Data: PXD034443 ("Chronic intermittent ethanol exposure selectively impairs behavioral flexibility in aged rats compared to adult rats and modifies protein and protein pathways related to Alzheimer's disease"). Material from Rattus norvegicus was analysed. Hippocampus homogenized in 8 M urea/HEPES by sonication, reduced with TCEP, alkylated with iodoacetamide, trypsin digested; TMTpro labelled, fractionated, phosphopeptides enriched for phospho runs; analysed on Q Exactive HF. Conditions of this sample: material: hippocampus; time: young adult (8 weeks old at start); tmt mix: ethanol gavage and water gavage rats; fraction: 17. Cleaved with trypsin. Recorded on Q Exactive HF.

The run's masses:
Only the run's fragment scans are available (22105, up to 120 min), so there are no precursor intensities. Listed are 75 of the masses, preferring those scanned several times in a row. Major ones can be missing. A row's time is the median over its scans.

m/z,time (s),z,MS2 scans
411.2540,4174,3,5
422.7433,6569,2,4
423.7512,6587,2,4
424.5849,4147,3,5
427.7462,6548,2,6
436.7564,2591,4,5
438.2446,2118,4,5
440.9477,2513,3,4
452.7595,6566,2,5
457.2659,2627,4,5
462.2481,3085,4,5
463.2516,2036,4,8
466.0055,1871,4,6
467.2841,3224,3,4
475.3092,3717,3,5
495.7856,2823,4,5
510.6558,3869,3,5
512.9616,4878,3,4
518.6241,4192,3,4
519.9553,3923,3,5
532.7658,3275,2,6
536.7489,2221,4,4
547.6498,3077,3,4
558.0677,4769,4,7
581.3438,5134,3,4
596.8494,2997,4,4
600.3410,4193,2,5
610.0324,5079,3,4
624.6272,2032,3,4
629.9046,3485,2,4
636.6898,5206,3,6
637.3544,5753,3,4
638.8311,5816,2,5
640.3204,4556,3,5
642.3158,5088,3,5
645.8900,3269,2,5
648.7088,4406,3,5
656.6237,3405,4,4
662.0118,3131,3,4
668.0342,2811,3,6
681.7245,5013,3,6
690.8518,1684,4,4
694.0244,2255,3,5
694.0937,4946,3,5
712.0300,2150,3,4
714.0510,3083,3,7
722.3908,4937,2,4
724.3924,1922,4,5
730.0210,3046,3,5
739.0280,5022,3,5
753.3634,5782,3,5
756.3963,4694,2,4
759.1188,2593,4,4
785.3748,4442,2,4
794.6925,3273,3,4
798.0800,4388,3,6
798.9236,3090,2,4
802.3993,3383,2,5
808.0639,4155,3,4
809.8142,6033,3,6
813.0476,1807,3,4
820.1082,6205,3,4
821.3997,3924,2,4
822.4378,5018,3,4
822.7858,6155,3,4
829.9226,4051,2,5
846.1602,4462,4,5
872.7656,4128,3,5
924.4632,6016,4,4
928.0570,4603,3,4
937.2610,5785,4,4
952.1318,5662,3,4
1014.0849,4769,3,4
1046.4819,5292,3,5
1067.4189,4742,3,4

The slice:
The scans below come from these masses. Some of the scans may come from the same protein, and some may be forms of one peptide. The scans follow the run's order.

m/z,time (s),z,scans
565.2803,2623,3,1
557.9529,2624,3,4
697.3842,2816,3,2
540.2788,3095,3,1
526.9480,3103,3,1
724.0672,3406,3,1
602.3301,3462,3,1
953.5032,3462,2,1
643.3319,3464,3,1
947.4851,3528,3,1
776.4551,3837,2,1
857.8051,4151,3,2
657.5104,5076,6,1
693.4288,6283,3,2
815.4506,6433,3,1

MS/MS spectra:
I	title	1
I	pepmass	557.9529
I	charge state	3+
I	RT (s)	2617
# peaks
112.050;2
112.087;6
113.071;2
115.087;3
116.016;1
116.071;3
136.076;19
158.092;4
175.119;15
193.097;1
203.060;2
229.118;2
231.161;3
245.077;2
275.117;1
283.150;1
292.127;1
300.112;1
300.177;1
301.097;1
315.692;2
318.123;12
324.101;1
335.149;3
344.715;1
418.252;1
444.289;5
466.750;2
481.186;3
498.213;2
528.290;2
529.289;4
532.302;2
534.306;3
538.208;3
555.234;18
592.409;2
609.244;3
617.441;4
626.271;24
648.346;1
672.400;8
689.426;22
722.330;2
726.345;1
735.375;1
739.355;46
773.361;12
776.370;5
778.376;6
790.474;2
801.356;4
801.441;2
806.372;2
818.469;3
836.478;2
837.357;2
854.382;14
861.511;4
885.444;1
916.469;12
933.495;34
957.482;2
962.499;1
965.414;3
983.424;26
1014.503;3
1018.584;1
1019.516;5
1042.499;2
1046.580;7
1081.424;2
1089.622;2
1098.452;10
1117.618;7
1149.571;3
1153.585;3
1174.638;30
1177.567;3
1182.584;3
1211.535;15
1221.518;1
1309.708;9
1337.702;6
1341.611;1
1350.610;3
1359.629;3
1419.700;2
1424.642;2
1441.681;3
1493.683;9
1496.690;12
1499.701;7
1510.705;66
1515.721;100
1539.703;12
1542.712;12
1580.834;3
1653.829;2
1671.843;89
Ion assignments: 175.119 -> y1, 335.149 -> y2, 498.213 -> y3, 555.234 -> y4, 626.271 -> y5, 739.355 -> y6, 854.382 -> y7, 983.424 -> y8, 1098.452 -> y9, 1211.535 -> y10, 231.161 -> b1²⁺, 689.426 -> b3, 818.469 -> b4, 933.495 -> b5, 1046.580 -> b6, 1117.618 -> b7, 1174.638 -> b8, 1337.702 -> b9, 158.092 -> y1-NH3, 318.123 -> y2-NH3, 481.186 -> y3-NH3, 538.208 -> y4-NH3, 609.244 -> y5-NH3, 722.330 -> y6-NH3, 837.357 -> y7-NH3, 965.414 -> y8-H2O, 1081.424 -> y9-NH3, 672.400 -> b3-NH3, 801.441 -> b4-NH3, 916.469 -> b5-NH3, 790.474 -> a4, 1018.584 -> a6, 1089.622 -> a7, 1309.708 -> a9, 1671.843 -> parent, 229.118 -> internal LD, 245.077 -> internal DE, 292.127 -> internal AGY, 324.101 -> internal YC(cam), 112.087 -> immonium R-NH3, 136.076 -> immonium Y
Likeliest peptide: (tmtpro)-RLDEDLAGYC(cam)R (99%)

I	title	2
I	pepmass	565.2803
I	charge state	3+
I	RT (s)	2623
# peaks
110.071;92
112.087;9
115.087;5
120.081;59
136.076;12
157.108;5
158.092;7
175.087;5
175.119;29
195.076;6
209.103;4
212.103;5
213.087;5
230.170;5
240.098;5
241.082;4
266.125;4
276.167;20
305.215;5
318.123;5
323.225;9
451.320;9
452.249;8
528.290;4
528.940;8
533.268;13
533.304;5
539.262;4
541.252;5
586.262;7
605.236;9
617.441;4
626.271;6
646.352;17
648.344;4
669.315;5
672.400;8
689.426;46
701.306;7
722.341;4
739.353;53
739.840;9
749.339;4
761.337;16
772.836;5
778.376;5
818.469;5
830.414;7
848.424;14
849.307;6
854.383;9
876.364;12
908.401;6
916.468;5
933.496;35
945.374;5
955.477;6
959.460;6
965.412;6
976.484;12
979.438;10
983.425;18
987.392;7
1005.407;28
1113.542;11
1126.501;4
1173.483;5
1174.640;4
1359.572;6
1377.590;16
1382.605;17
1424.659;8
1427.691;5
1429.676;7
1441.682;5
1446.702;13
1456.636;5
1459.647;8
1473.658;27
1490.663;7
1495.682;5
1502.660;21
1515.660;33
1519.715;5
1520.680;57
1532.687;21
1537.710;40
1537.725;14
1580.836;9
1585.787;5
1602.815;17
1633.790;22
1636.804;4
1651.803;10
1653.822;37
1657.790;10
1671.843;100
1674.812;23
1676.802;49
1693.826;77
Compared with scan 1, the neutral mass is about 21.98 Da heavier. The peaks in common include that scan's b3, b4, y1, y5 and y6. Shifted by that mass: that scan's b5 to 955.477, y7 to 876.364, y8 to 1005.407.
Ion assignments: 175.119 -> y1, 626.271 -> y5, 739.353 -> y6, 876.364 -> y7, 1005.407 -> y8, 689.426 -> b3, 818.469 -> b4, 955.477 -> b5, 1519.715 -> b10, 157.108 -> y1-H2O, 158.092 -> y1-NH3, 318.123 -> y2-NH3, 987.392 -> y8-H2O, 672.400 -> b3-NH3, 1693.826 -> parent, 112.087 -> immonium R-NH3, 136.076 -> immonium Y, 305.215 -> tag ion
Likeliest peptide: (tmtpro)-RLDEDLAGYC(cam)R, carrying a sodium ion in place of a proton (+21.982 Da) at an undetermined site (90%)

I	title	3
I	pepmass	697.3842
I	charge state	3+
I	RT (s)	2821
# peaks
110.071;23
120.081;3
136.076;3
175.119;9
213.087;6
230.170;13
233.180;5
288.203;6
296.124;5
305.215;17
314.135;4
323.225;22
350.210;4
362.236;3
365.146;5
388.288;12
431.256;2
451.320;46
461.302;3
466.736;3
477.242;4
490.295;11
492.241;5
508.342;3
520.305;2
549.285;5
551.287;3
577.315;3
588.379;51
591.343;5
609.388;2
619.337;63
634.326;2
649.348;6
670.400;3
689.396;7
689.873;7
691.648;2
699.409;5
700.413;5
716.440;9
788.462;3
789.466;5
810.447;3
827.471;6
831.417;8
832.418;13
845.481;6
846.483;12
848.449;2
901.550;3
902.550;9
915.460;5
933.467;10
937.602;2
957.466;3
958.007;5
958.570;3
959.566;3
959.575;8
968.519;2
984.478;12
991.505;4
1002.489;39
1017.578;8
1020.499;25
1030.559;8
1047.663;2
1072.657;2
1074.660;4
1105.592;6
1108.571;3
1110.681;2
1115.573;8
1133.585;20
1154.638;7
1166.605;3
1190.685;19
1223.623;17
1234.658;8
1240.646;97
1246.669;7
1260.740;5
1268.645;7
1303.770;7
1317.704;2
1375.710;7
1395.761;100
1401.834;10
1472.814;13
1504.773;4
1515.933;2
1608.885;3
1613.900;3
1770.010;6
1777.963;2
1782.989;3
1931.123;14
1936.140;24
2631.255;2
Ion assignments: 451.320 -> y1, 588.379 -> y2, 716.440 -> y3, 845.481 -> y4, 958.570 -> y5, 362.236 -> b1, 490.295 -> b2, 619.337 -> b3, 831.417 -> b5, 699.409 -> y3-NH3, 350.210 -> y3-NH3²⁺, 827.471 -> y4-H2O, 591.343 -> a3, 296.124 -> internal PDT-H2O, 314.135 -> internal PDT, 110.071 -> immonium H, 305.215 -> tag ion, 959.566 -> y5 M+1
Likeliest peptide: (tmtpro)-GQEPDTSLLEQHK(tmtpro) (99%)

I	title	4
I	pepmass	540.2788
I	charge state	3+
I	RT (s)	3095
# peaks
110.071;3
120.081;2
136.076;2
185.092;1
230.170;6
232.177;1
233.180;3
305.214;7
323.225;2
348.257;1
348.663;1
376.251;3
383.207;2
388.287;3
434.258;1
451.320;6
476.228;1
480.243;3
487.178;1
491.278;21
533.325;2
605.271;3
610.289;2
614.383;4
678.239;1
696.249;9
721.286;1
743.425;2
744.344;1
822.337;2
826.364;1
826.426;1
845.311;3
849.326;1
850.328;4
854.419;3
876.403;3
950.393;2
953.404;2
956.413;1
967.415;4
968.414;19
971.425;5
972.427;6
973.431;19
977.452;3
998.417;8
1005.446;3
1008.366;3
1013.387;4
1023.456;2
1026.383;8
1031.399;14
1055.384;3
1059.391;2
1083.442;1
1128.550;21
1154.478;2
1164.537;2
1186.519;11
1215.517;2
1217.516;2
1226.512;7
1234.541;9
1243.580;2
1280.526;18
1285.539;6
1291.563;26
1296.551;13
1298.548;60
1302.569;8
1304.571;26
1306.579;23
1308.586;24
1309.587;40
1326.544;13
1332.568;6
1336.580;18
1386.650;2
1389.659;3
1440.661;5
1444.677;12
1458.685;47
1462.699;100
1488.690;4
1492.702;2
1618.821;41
Ion assignments: 451.320 -> y1, 614.383 -> y2, 743.425 -> y3, 1128.550 -> y6, 1243.580 -> y7, 376.251 -> b1, 491.278 -> b2, 876.403 -> b5, 1005.446 -> b6, 348.257 -> a1, 977.452 -> a6, 1618.821 -> parent, 120.081 -> immonium F, 136.076 -> immonium Y, 305.214 -> tag ion
Likeliest peptide: (tmtpro)-ADFSEEYK(tmtpro) + a sodium ion in place of a proton (+21.982 Da) (site open) (40%); none of these (60%)

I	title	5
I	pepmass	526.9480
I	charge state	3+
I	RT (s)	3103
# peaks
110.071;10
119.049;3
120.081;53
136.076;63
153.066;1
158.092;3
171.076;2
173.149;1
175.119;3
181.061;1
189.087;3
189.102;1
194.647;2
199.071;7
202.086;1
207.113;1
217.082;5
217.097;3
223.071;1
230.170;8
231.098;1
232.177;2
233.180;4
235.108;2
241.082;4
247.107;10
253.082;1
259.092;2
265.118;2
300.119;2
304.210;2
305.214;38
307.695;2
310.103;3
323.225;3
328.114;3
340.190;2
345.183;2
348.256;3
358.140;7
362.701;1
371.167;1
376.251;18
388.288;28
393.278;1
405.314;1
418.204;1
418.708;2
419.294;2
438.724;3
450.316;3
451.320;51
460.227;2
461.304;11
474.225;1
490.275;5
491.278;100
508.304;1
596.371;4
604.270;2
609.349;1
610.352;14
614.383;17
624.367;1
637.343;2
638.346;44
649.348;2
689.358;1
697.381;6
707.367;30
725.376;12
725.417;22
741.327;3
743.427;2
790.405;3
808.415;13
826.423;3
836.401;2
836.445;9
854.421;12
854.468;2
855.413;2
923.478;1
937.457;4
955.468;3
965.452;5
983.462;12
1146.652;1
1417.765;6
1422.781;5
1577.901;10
Ion assignments: 451.320 -> y1, 614.383 -> y2, 307.695 -> y2²⁺, 743.427 -> y3, 376.251 -> b1, 491.278 -> b2, 638.346 -> b3, 725.376 -> b4, 965.452 -> b6, 596.371 -> y2-H2O, 725.417 -> y3-H2O, 836.445 -> y4-H2O, 923.478 -> y5-H2O, 707.367 -> b4-H2O, 348.256 -> a1, 610.352 -> a3, 697.381 -> a4, 937.457 -> a6, 171.076 -> internal SE(-h2o)-CO, 181.061 -> internal SE(-h2o)-H2O, 199.071 -> internal SE(-h2o), 207.113 -> internal FS-CO, 217.097 -> internal FS-H2O, 223.071 -> internal E(-h2o)E-H2O, 235.108 -> internal FS, 241.082 -> internal E(-h2o)E, 310.103 -> internal SE(-h2o)E-H2O, 328.114 -> internal SE(-h2o)E, 120.081 -> immonium F, 136.076 -> immonium Y, 305.214 -> tag ion
Likeliest peptide: (tmtpro)-ADFSE(-h2o)EYK(tmtpro) (50%); (tmtpro)-ADFSEE(-h2o)YK(tmtpro) (35%); none of these (15%)
Too few site-determining ions to place the modification firmly.

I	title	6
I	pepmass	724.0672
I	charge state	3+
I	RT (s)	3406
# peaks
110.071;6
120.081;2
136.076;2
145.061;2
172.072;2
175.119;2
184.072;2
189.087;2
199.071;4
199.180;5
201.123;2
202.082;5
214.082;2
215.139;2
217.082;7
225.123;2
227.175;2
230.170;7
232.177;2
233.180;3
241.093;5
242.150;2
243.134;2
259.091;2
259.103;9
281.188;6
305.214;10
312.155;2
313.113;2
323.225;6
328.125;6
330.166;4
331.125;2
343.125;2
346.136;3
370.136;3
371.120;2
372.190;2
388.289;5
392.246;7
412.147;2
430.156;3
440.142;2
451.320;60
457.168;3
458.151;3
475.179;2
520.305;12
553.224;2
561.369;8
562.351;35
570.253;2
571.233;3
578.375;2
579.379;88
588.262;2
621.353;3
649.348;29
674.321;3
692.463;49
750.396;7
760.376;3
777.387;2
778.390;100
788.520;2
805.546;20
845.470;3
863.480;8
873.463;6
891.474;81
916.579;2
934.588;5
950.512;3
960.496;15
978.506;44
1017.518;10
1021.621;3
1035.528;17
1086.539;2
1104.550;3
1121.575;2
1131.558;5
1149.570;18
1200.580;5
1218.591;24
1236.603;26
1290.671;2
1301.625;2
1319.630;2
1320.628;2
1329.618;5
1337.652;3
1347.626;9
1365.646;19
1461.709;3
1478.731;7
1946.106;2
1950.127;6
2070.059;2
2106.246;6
Ion assignments: 451.320 -> y1, 579.379 -> y2, 692.463 -> y3, 805.546 -> y4, 934.588 -> y5, 1021.621 -> y6, 392.246 -> b1, 520.305 -> b2, 649.348 -> b3, 778.390 -> b4, 891.474 -> b5, 978.506 -> b6, 1035.528 -> b7, 1149.570 -> b8, 1236.603 -> b9, 1365.646 -> b10, 1478.731 -> b11, 561.369 -> y2-H2O, 562.351 -> y2-NH3, 788.520 -> y4-NH3, 916.579 -> y5-H2O, 760.376 -> b4-H2O, 873.463 -> b5-H2O, 960.496 -> b6-H2O, 1017.518 -> b7-H2O, 1131.558 -> b8-H2O, 1218.591 -> b9-H2O, 1347.626 -> b10-H2O, 1461.709 -> b11-NH3, 621.353 -> a3, 750.396 -> a4, 863.480 -> a5, 950.512 -> a6, 1121.575 -> a8, 1337.652 -> a10, 145.061 -> internal SG, 172.072 -> internal GN, 184.072 -> internal NS-H2O, 189.087 -> internal SE-CO, 199.071 -> internal SE-H2O, 199.180 -> internal LI-CO, 201.123 -> internal LS, 202.082 -> internal NS, 215.139 -> internal EL-CO, 217.082 -> internal SE, 225.123 -> internal EL-H2O, 227.175 -> internal LI, 241.093 -> internal SGN-H2O, 242.150 -> internal IQ, 243.134 -> internal EL, 259.091 -> internal EE, 259.103 -> internal SGN, 312.155 -> internal ELS-H2O, 313.113 -> internal NSE-H2O, 330.166 -> internal ELS, 331.125 -> internal NSE, 346.136 -> internal SGNS, 372.190 -> internal LSGN, 305.214 -> tag ion
Likeliest peptide: (tmtpro)-SQEELSGNSELIQK(tmtpro) (99%)

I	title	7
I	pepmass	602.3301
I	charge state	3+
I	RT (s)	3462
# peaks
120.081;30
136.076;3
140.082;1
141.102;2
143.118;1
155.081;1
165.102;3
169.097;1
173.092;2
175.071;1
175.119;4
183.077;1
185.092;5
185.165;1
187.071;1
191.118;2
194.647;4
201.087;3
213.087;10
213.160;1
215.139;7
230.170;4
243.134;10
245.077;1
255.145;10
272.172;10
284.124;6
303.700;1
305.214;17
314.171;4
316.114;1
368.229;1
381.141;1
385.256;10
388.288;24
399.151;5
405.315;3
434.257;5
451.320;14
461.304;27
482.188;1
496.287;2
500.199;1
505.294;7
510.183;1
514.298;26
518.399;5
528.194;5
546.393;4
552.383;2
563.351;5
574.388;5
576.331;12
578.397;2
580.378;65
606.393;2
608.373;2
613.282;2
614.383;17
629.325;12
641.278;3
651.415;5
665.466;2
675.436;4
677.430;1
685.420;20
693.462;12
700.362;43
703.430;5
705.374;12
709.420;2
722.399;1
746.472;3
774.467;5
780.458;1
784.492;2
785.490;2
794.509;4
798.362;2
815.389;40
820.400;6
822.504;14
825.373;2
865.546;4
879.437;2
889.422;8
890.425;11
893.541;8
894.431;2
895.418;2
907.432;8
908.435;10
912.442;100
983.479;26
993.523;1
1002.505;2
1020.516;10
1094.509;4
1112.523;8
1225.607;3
Ion assignments: 175.119 -> y1, 272.172 -> y2, 385.256 -> y3, 514.298 -> y4, 629.325 -> y5, 700.362 -> y6, 815.389 -> y7, 912.442 -> y8, 983.479 -> y9, 1112.523 -> y10, 1225.607 -> y11, 580.378 -> b2, 693.462 -> b3, 822.504 -> b4, 893.541 -> b5, 255.145 -> y2-NH3, 368.229 -> y3-NH3, 496.287 -> y4-H2O, 798.362 -> y7-NH3, 894.431 -> y8-H2O, 895.418 -> y8-NH3, 1094.509 -> y10-H2O, 563.351 -> b2-NH3, 552.383 -> a2, 665.466 -> a3, 794.509 -> a4, 865.546 -> a5, 141.102 -> internal AP-CO, 169.097 -> internal AP, 173.092 -> internal EA-CO, 183.077 -> internal EA-H2O, 185.092 -> internal PD-CO, 187.071 -> internal DA, 201.087 -> internal EA, 213.087 -> internal PD, 215.139 -> internal LE-CO, 243.134 -> internal LE, 245.077 -> internal DE, 284.124 -> internal APD, 314.171 -> internal LEA, 316.114 -> internal ADE, 399.151 -> internal PDAD, 518.399 -> internal K(tmtpro)L-CO, 528.194 -> internal PDADE, 546.393 -> internal K(tmtpro)L, 641.278 -> internal PDADEL, 675.436 -> internal K(tmtpro)LE, 746.472 -> internal K(tmtpro)LEA, 120.081 -> immonium F, 305.214 -> tag ion
Likeliest peptide: FK(tmtpro)LEAPDADELPR (99%)

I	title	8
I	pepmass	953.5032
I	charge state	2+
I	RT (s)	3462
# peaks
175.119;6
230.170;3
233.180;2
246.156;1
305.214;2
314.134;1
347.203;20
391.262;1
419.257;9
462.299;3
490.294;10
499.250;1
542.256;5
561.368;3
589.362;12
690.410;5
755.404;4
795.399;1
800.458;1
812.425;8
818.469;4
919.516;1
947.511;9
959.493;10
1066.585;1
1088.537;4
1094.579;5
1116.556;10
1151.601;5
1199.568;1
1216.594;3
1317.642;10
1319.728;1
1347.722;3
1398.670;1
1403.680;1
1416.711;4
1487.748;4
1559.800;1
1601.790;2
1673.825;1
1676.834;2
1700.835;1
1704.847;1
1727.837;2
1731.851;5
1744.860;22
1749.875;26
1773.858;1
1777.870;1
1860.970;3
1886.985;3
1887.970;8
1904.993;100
Ion assignments: 175.119 -> y1, 246.156 -> y2, 347.203 -> y3, 755.404 -> y7, 812.425 -> y8, 959.493 -> y9, 1088.537 -> y10, 1216.594 -> y11, 1317.642 -> y12, 1416.711 -> y13, 1487.748 -> y14, 419.257 -> b1, 490.294 -> b2, 589.362 -> b3, 690.410 -> b4, 818.469 -> b5, 947.511 -> b6, 1094.579 -> b7, 1151.601 -> b8, 1347.722 -> b10, 1559.800 -> b12, 542.256 -> y5-NH3, 795.399 -> y8-NH3, 1199.568 -> y11-NH3, 800.458 -> b5-H2O, 391.262 -> a1, 462.299 -> a2, 561.368 -> a3, 919.516 -> a6, 1066.585 -> a7, 1319.728 -> a10, 314.134 -> internal PDT, 305.214 -> tag ion
Likeliest peptide: (tmtpro)-NAVTQEFGPVPDTAR (99%)

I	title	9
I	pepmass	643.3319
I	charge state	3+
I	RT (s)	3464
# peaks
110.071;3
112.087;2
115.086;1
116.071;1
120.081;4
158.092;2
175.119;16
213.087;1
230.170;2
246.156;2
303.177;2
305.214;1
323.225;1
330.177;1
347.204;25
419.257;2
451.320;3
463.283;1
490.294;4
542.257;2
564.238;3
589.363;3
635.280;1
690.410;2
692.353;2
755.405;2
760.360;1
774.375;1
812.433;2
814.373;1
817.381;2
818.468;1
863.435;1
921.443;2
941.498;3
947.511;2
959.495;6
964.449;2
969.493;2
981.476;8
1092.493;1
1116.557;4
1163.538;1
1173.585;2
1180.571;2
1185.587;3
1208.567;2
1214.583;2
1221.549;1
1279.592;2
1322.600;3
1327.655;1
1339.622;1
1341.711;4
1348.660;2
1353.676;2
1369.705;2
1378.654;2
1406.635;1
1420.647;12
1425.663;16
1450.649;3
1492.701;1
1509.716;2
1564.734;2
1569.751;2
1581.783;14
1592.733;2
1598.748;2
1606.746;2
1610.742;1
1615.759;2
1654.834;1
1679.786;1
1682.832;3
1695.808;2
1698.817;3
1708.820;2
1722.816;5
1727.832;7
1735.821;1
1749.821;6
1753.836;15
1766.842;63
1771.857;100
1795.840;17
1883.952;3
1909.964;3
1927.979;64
Relative to scan 8, the neutral mass is about 21.98 Da heavier. Shared peaks include scan 8's b4, b5, y1, y2, y3, y7, y8 and y9. Shifted by that mass: that scan's b6 to 969.493, b7 to 1116.557, b8 to 1173.585, b10 to 1369.705, b12 to 1581.783.
Ion assignments: 175.119 -> y1, 246.156 -> y2, 347.204 -> y3, 755.405 -> y7, 812.433 -> y8, 959.495 -> y9, 1339.622 -> y12, 419.257 -> b1, 490.294 -> b2, 589.363 -> b3, 690.410 -> b4, 818.468 -> b5, 969.493 -> b6, 1116.557 -> b7, 1173.585 -> b8, 1369.705 -> b10, 1581.783 -> b12, 1682.832 -> b13, 158.092 -> y1-NH3, 330.177 -> y3-NH3, 542.257 -> y5-NH3, 1221.549 -> y11-NH3, 1322.600 -> y12-NH3, 1492.701 -> y14-NH3, 941.498 -> a6, 1341.711 -> a10, 1654.834 -> a13, 1927.979 -> parent, 112.087 -> immonium R-NH3, 120.081 -> immonium F, 305.214 -> tag ion
Likeliest peptide: (tmtpro)-NAVTQEFGPVPDTAR with a sodium ion in place of a proton (+21.982 Da); the site is not settled (90%)

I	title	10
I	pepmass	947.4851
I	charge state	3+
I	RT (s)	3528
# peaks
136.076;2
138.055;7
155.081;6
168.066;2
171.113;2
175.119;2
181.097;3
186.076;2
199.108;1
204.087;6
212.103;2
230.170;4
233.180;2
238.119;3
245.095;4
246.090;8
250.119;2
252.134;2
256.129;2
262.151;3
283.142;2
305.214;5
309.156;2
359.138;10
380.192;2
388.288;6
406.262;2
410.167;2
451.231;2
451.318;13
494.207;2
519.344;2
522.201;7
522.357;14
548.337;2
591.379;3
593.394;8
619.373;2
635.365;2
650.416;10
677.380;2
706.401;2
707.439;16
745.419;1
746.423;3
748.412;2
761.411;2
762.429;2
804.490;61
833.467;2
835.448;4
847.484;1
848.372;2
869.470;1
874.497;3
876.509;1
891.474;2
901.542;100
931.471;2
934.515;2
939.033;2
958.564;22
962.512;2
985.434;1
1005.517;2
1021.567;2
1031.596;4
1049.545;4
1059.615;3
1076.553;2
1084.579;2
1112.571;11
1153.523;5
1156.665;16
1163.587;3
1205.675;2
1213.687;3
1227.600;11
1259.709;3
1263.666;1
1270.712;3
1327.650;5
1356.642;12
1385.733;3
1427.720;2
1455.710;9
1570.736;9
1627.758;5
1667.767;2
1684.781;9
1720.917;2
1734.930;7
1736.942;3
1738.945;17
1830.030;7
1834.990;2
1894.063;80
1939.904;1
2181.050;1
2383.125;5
Ion assignments: 451.318 -> y1, 522.357 -> y2, 593.394 -> y3, 650.416 -> y4, 707.439 -> y5, 804.490 -> y6, 901.542 -> y7, 958.564 -> y8, 1059.615 -> y9, 1156.665 -> y10, 1213.687 -> y11, 1270.712 -> y12, 1385.733 -> y13, 245.095 -> b2, 359.138 -> b3, 522.201 -> b4, 1112.571 -> b7, 1227.600 -> b8, 1356.642 -> b9, 1455.710 -> b10, 1570.736 -> b11, 1627.758 -> b12, 1684.781 -> b13, 1939.904 -> b16, 1667.767 -> b13-NH3, 494.207 -> a4, 1084.579 -> a7, 1427.720 -> a10, 155.081 -> internal GP, 171.113 -> internal PT-CO, 181.097 -> internal PT-H2O, 199.108 -> internal PT, 212.103 -> internal GGP, 238.119 -> internal GPT-H2O, 246.090 -> internal MN, 252.134 -> internal GPP, 256.129 -> internal GPT, 283.142 -> internal PGGA, 309.156 -> internal GPPG, 380.192 -> internal PPGGA, 451.231 -> internal PPGGAA, 548.337 -> internal K(tmtpro)D, 591.379 -> internal SAK(tmtpro), 619.373 -> internal AK(tmtpro)D, 677.380 -> internal K(tmtpro)DE, 706.401 -> internal SAK(tmtpro)D, 748.412 -> internal AK(tmtpro)DE, 136.076 -> immonium Y, 305.214 -> tag ion
Likeliest peptide: (ac)-AMNYSAK(tmtpro)DEVDGGPTGPPGGAAK(tmtpro) (99%)

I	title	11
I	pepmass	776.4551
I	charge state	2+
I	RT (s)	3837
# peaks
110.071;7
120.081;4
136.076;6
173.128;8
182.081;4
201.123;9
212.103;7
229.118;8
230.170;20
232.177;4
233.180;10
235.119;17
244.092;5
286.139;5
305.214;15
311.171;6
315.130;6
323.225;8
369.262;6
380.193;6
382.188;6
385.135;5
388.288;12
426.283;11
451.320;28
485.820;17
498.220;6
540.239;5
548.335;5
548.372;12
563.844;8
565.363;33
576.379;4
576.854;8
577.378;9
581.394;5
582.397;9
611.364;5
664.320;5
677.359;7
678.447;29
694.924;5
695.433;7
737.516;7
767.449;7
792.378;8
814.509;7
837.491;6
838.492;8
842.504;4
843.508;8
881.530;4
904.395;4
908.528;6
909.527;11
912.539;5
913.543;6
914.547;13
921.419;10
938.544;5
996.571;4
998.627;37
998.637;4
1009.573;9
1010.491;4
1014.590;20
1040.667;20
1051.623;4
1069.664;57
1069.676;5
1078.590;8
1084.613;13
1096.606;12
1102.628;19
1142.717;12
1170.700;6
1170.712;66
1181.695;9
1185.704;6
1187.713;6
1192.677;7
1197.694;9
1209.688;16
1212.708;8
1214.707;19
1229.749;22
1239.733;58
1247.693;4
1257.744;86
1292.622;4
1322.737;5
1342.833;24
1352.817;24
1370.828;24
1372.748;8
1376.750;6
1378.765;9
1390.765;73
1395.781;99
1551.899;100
Ion assignments: 182.081 -> y1, 737.516 -> b1, 998.627 -> b3, 1069.664 -> b4, 1170.712 -> b5, 1257.744 -> b6, 1370.828 -> b7, 576.854 -> b5-H2O²⁺, 1239.733 -> b6-H2O, 1352.817 -> b7-H2O, 1142.717 -> a5, 1229.749 -> a6, 1342.833 -> a7, 767.449 -> parent-H2O²⁺, 1551.899 -> parent, 120.081 -> immonium F, 136.076 -> immonium Y, 305.214 -> tag ion
Likeliest peptide: (tmtpro)-K(tmtpro)NFATSLY (95%)

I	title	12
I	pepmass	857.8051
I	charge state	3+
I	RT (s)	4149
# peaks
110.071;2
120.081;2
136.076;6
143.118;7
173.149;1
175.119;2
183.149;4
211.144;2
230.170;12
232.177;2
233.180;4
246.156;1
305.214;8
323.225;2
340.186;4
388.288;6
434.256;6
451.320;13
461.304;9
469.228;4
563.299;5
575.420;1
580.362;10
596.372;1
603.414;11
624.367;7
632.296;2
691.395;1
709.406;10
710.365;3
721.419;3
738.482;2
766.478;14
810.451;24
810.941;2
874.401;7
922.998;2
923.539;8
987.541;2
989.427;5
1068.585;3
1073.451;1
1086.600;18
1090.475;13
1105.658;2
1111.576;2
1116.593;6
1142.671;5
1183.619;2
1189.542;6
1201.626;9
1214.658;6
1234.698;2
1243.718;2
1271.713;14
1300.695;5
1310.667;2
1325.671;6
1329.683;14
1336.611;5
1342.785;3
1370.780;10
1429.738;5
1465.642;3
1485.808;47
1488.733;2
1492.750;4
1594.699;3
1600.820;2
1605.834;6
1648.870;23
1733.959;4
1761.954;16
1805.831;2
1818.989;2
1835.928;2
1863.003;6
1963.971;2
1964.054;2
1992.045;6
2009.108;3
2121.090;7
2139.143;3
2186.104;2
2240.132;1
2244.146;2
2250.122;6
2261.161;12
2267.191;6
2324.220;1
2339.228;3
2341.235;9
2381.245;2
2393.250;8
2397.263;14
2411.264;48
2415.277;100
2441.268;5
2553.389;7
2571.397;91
Ion assignments: 451.320 -> y1, 580.362 -> y2, 709.406 -> y3, 810.451 -> y4, 923.539 -> y5, 1086.600 -> y6, 1201.626 -> y7, 1300.695 -> y8, 1429.738 -> y9, 2009.108 -> y11, 434.256 -> b1, 563.299 -> b2, 710.365 -> b3, 1142.671 -> b4, 1271.713 -> b5, 1370.780 -> b6, 1485.808 -> b7, 1648.870 -> b8, 1761.954 -> b9, 1863.003 -> b10, 1992.045 -> b11, 2121.090 -> b12, 691.395 -> y3-H2O, 1068.585 -> y6-H2O, 1183.619 -> y7-H2O, 922.998 -> b10-H2O²⁺, 1243.718 -> a5, 1342.785 -> a6, 1733.959 -> a9, 1964.054 -> a11, 2571.397 -> parent, 120.081 -> immonium F, 136.076 -> immonium Y, 305.214 -> tag ion
Likeliest peptide: (tmtpro)-EEFK(tmtpro)EVDYLTEEK(tmtpro) (99%)

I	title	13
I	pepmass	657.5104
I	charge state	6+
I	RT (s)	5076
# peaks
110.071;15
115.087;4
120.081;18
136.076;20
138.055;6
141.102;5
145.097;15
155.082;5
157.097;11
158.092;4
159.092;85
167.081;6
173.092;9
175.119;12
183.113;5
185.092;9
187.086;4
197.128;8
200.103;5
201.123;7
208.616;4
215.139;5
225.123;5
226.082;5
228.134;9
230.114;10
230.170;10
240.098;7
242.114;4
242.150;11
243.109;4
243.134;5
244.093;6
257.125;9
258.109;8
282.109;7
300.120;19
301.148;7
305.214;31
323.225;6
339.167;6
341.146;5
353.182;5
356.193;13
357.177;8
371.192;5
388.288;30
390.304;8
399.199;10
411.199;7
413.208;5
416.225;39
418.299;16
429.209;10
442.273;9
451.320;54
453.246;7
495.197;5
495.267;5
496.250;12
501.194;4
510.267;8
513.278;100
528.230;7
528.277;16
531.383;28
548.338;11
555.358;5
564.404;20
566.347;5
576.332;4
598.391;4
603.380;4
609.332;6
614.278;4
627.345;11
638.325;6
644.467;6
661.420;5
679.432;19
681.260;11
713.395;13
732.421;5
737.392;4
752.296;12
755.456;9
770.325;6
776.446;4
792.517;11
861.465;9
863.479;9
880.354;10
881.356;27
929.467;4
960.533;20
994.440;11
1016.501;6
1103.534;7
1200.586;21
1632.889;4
Ion assignments: 175.119 -> y1, 416.225 -> y4, 208.616 -> y4²⁺, 513.278 -> y5, 713.395 -> y7, 929.467 -> y9, 1016.501 -> y10, 1103.534 -> y11, 1200.586 -> y12, 1632.889 -> y13, 173.092 -> b2, 230.114 -> b3, 301.148 -> b4, 429.209 -> b5, 528.277 -> b6, 627.345 -> b7, 158.092 -> y1-NH3, 399.199 -> y4-NH3, 200.103 -> y4-NH3²⁺, 495.267 -> y5-H2O, 496.250 -> y5-NH3, 413.208 -> y8-NH3²⁺, 155.082 -> b2-H2O, 411.199 -> b5-H2O, 510.267 -> b6-H2O, 609.332 -> b7-H2O, 145.097 -> a2, 242.114 -> internal PGS, 257.125 -> internal GAQ, 282.109 -> internal PSD-H2O, 300.120 -> internal PSD, 339.167 -> internal PPGS, 353.182 -> internal QEL-H2O, 356.193 -> internal GAQV, 357.177 -> internal LNE, 371.192 -> internal QEL, 501.194 -> internal NEQE, 528.230 -> internal PSDLD, 661.420 -> internal LDK(tmtpro), 732.421 -> internal DK(tmtpro)PS, 776.446 -> internal DLDK(tmtpro), 960.533 -> internal PSDLDK(tmtpro), 159.092 -> immonium W, 305.214 -> tag ion
Likeliest peptide: TAGAQVVLNEQELQLWPSDLDK(tmtpro)PSSSESLPPGSR (90%)

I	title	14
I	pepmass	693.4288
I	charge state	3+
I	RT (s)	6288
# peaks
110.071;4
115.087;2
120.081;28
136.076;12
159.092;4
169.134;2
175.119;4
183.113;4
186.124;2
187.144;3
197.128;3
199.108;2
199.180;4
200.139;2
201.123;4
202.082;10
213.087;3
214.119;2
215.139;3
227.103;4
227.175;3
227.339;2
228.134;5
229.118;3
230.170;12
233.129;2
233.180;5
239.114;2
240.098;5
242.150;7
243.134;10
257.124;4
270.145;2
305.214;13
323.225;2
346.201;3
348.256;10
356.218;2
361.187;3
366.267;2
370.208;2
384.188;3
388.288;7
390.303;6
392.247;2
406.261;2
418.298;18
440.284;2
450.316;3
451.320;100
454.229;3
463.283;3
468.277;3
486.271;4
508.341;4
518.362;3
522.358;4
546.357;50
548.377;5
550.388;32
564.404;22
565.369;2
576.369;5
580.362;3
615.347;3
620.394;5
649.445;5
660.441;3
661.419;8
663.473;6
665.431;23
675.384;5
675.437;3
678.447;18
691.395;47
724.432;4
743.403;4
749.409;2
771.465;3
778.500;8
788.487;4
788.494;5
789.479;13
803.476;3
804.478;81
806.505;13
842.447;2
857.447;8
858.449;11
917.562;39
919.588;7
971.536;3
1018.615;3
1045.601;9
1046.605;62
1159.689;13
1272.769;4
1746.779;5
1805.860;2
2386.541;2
Ion assignments: 451.320 -> y1, 550.388 -> y2, 678.447 -> y3, 806.505 -> y4, 919.588 -> y5, 406.261 -> b1, 463.283 -> b2, 576.369 -> b3, 691.395 -> b4, 804.478 -> b5, 917.562 -> b6, 1046.605 -> b7, 1159.689 -> b8, 1272.769 -> b9, 660.441 -> y3-H2O, 661.419 -> y3-NH3, 788.494 -> y4-H2O, 789.479 -> y4-NH3, 548.377 -> a3, 1018.615 -> a7, 199.180 -> internal LL-CO, 200.139 -> internal QV-CO, 201.123 -> internal LD-CO, 215.139 -> internal LE-CO, 227.175 -> internal LL, 228.134 -> internal QV, 229.118 -> internal LD, 242.150 -> internal LQ, 243.134 -> internal LE, 257.124 -> internal QQ, 356.218 -> internal LLE, 370.208 -> internal LQQ, 305.214 -> tag ion
Likeliest peptide: (tmtpro)-TGLDLLEILQQVK(tmtpro) (99%)

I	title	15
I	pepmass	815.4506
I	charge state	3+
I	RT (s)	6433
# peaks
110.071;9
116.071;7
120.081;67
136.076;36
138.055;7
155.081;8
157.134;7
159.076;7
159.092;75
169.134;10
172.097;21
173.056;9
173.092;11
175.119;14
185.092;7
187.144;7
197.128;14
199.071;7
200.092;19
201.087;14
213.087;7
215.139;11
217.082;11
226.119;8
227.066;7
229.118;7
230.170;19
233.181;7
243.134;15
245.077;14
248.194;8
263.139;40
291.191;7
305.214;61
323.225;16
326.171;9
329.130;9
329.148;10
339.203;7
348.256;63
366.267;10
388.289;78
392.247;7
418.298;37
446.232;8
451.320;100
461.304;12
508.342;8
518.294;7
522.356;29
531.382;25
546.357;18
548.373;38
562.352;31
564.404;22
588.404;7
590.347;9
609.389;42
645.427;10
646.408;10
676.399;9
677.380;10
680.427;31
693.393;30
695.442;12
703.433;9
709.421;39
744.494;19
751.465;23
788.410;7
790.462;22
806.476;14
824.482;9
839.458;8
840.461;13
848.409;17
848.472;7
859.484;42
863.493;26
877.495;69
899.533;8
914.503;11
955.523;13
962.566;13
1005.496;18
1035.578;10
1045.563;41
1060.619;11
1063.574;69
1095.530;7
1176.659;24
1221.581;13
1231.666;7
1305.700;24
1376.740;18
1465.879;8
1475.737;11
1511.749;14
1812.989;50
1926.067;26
Ion assignments: 263.139 -> y2, 695.442 -> y3, 824.482 -> y4, 955.523 -> y5, 418.298 -> b1, 531.382 -> b2, 646.408 -> b3, 703.433 -> b4, 790.462 -> b5, 877.495 -> b6, 1063.574 -> b7, 1176.659 -> b8, 1305.700 -> b9, 1376.740 -> b10, 806.476 -> y4-H2O, 859.484 -> b6-H2O, 1045.563 -> b7-H2O, 1035.578 -> a7, 693.393 -> internal MEK(tmtpro), 120.081 -> immonium F, 159.092 -> immonium W, 305.214 -> tag ion
Likeliest peptide: (tmtpro)-LIN(deam)GSSWLEALMEK(tmtpro)PF (98%)

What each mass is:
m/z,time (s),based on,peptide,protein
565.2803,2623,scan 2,(tmtpro)-RLDEDLAGYC(cam)R with a sodium ion in place of a proton (+21.982 Da) (unlocalised),Cnp
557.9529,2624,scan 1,(tmtpro)-RLDEDLAGYC(cam)R,Cnp
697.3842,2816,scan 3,(tmtpro)-GQEPDTSLLEQHK(tmtpro),Pbxip1
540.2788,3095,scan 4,"(tmtpro)-ADFSEEYK(tmtpro) and a sodium ion in place of a proton (+21.982 Da), position not fixed by the fragments (only a guess)","Cnp, if the peptide is right"
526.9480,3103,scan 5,(tmtpro)-ADFSE(-h2o)EYK(tmtpro) (site uncertain),Cnp
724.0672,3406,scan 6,(tmtpro)-SQEELSGNSELIQK(tmtpro),Ndrg2
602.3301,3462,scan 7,FK(tmtpro)LEAPDADELPR,Aco2
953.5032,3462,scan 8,(tmtpro)-NAVTQEFGPVPDTAR,Aco2
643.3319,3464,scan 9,(tmtpro)-NAVTQEFGPVPDTAR with a sodium ion in place of a proton (+21.982 Da); the site is not settled,Aco2
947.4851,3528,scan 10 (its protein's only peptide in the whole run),(ac)-AMNYSAK(tmtpro)DEVDGGPTGPPGGAAK(tmtpro),Tmem30a (rests on one peptide)
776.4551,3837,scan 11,(tmtpro)-K(tmtpro)NFATSLY,Anxa5
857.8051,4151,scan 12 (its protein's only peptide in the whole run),(tmtpro)-EEFK(tmtpro)EVDYLTEEK(tmtpro),Ube3a (rests on one peptide)
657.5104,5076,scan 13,TAGAQVVLNEQELQLWPSDLDK(tmtpro)PSSSESLPPGSR,Cnp
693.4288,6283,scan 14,(tmtpro)-TGLDLLEILQQVK(tmtpro),Cnp
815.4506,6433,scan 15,(tmtpro)-LIN(deam)GSSWLEALMEK(tmtpro)PF,Vps33a

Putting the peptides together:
- Scans 1, 2, 5, 13 and 14: 4 peptides of 2',3'-cyclic-nucleotide 3'-phosphodiesterase (Cnp, P13233). These scans cover residues 94-112, 294-327 and 343-355 of its 420 residues. Scan 4 may belong here too.
- Scans 7, 8 and 9: 2 peptides of Aconitate hydratase, mitochondrial (Aco2, Q9ER34). These scans cover residues 522-534 and 634-648 of its 780 residues.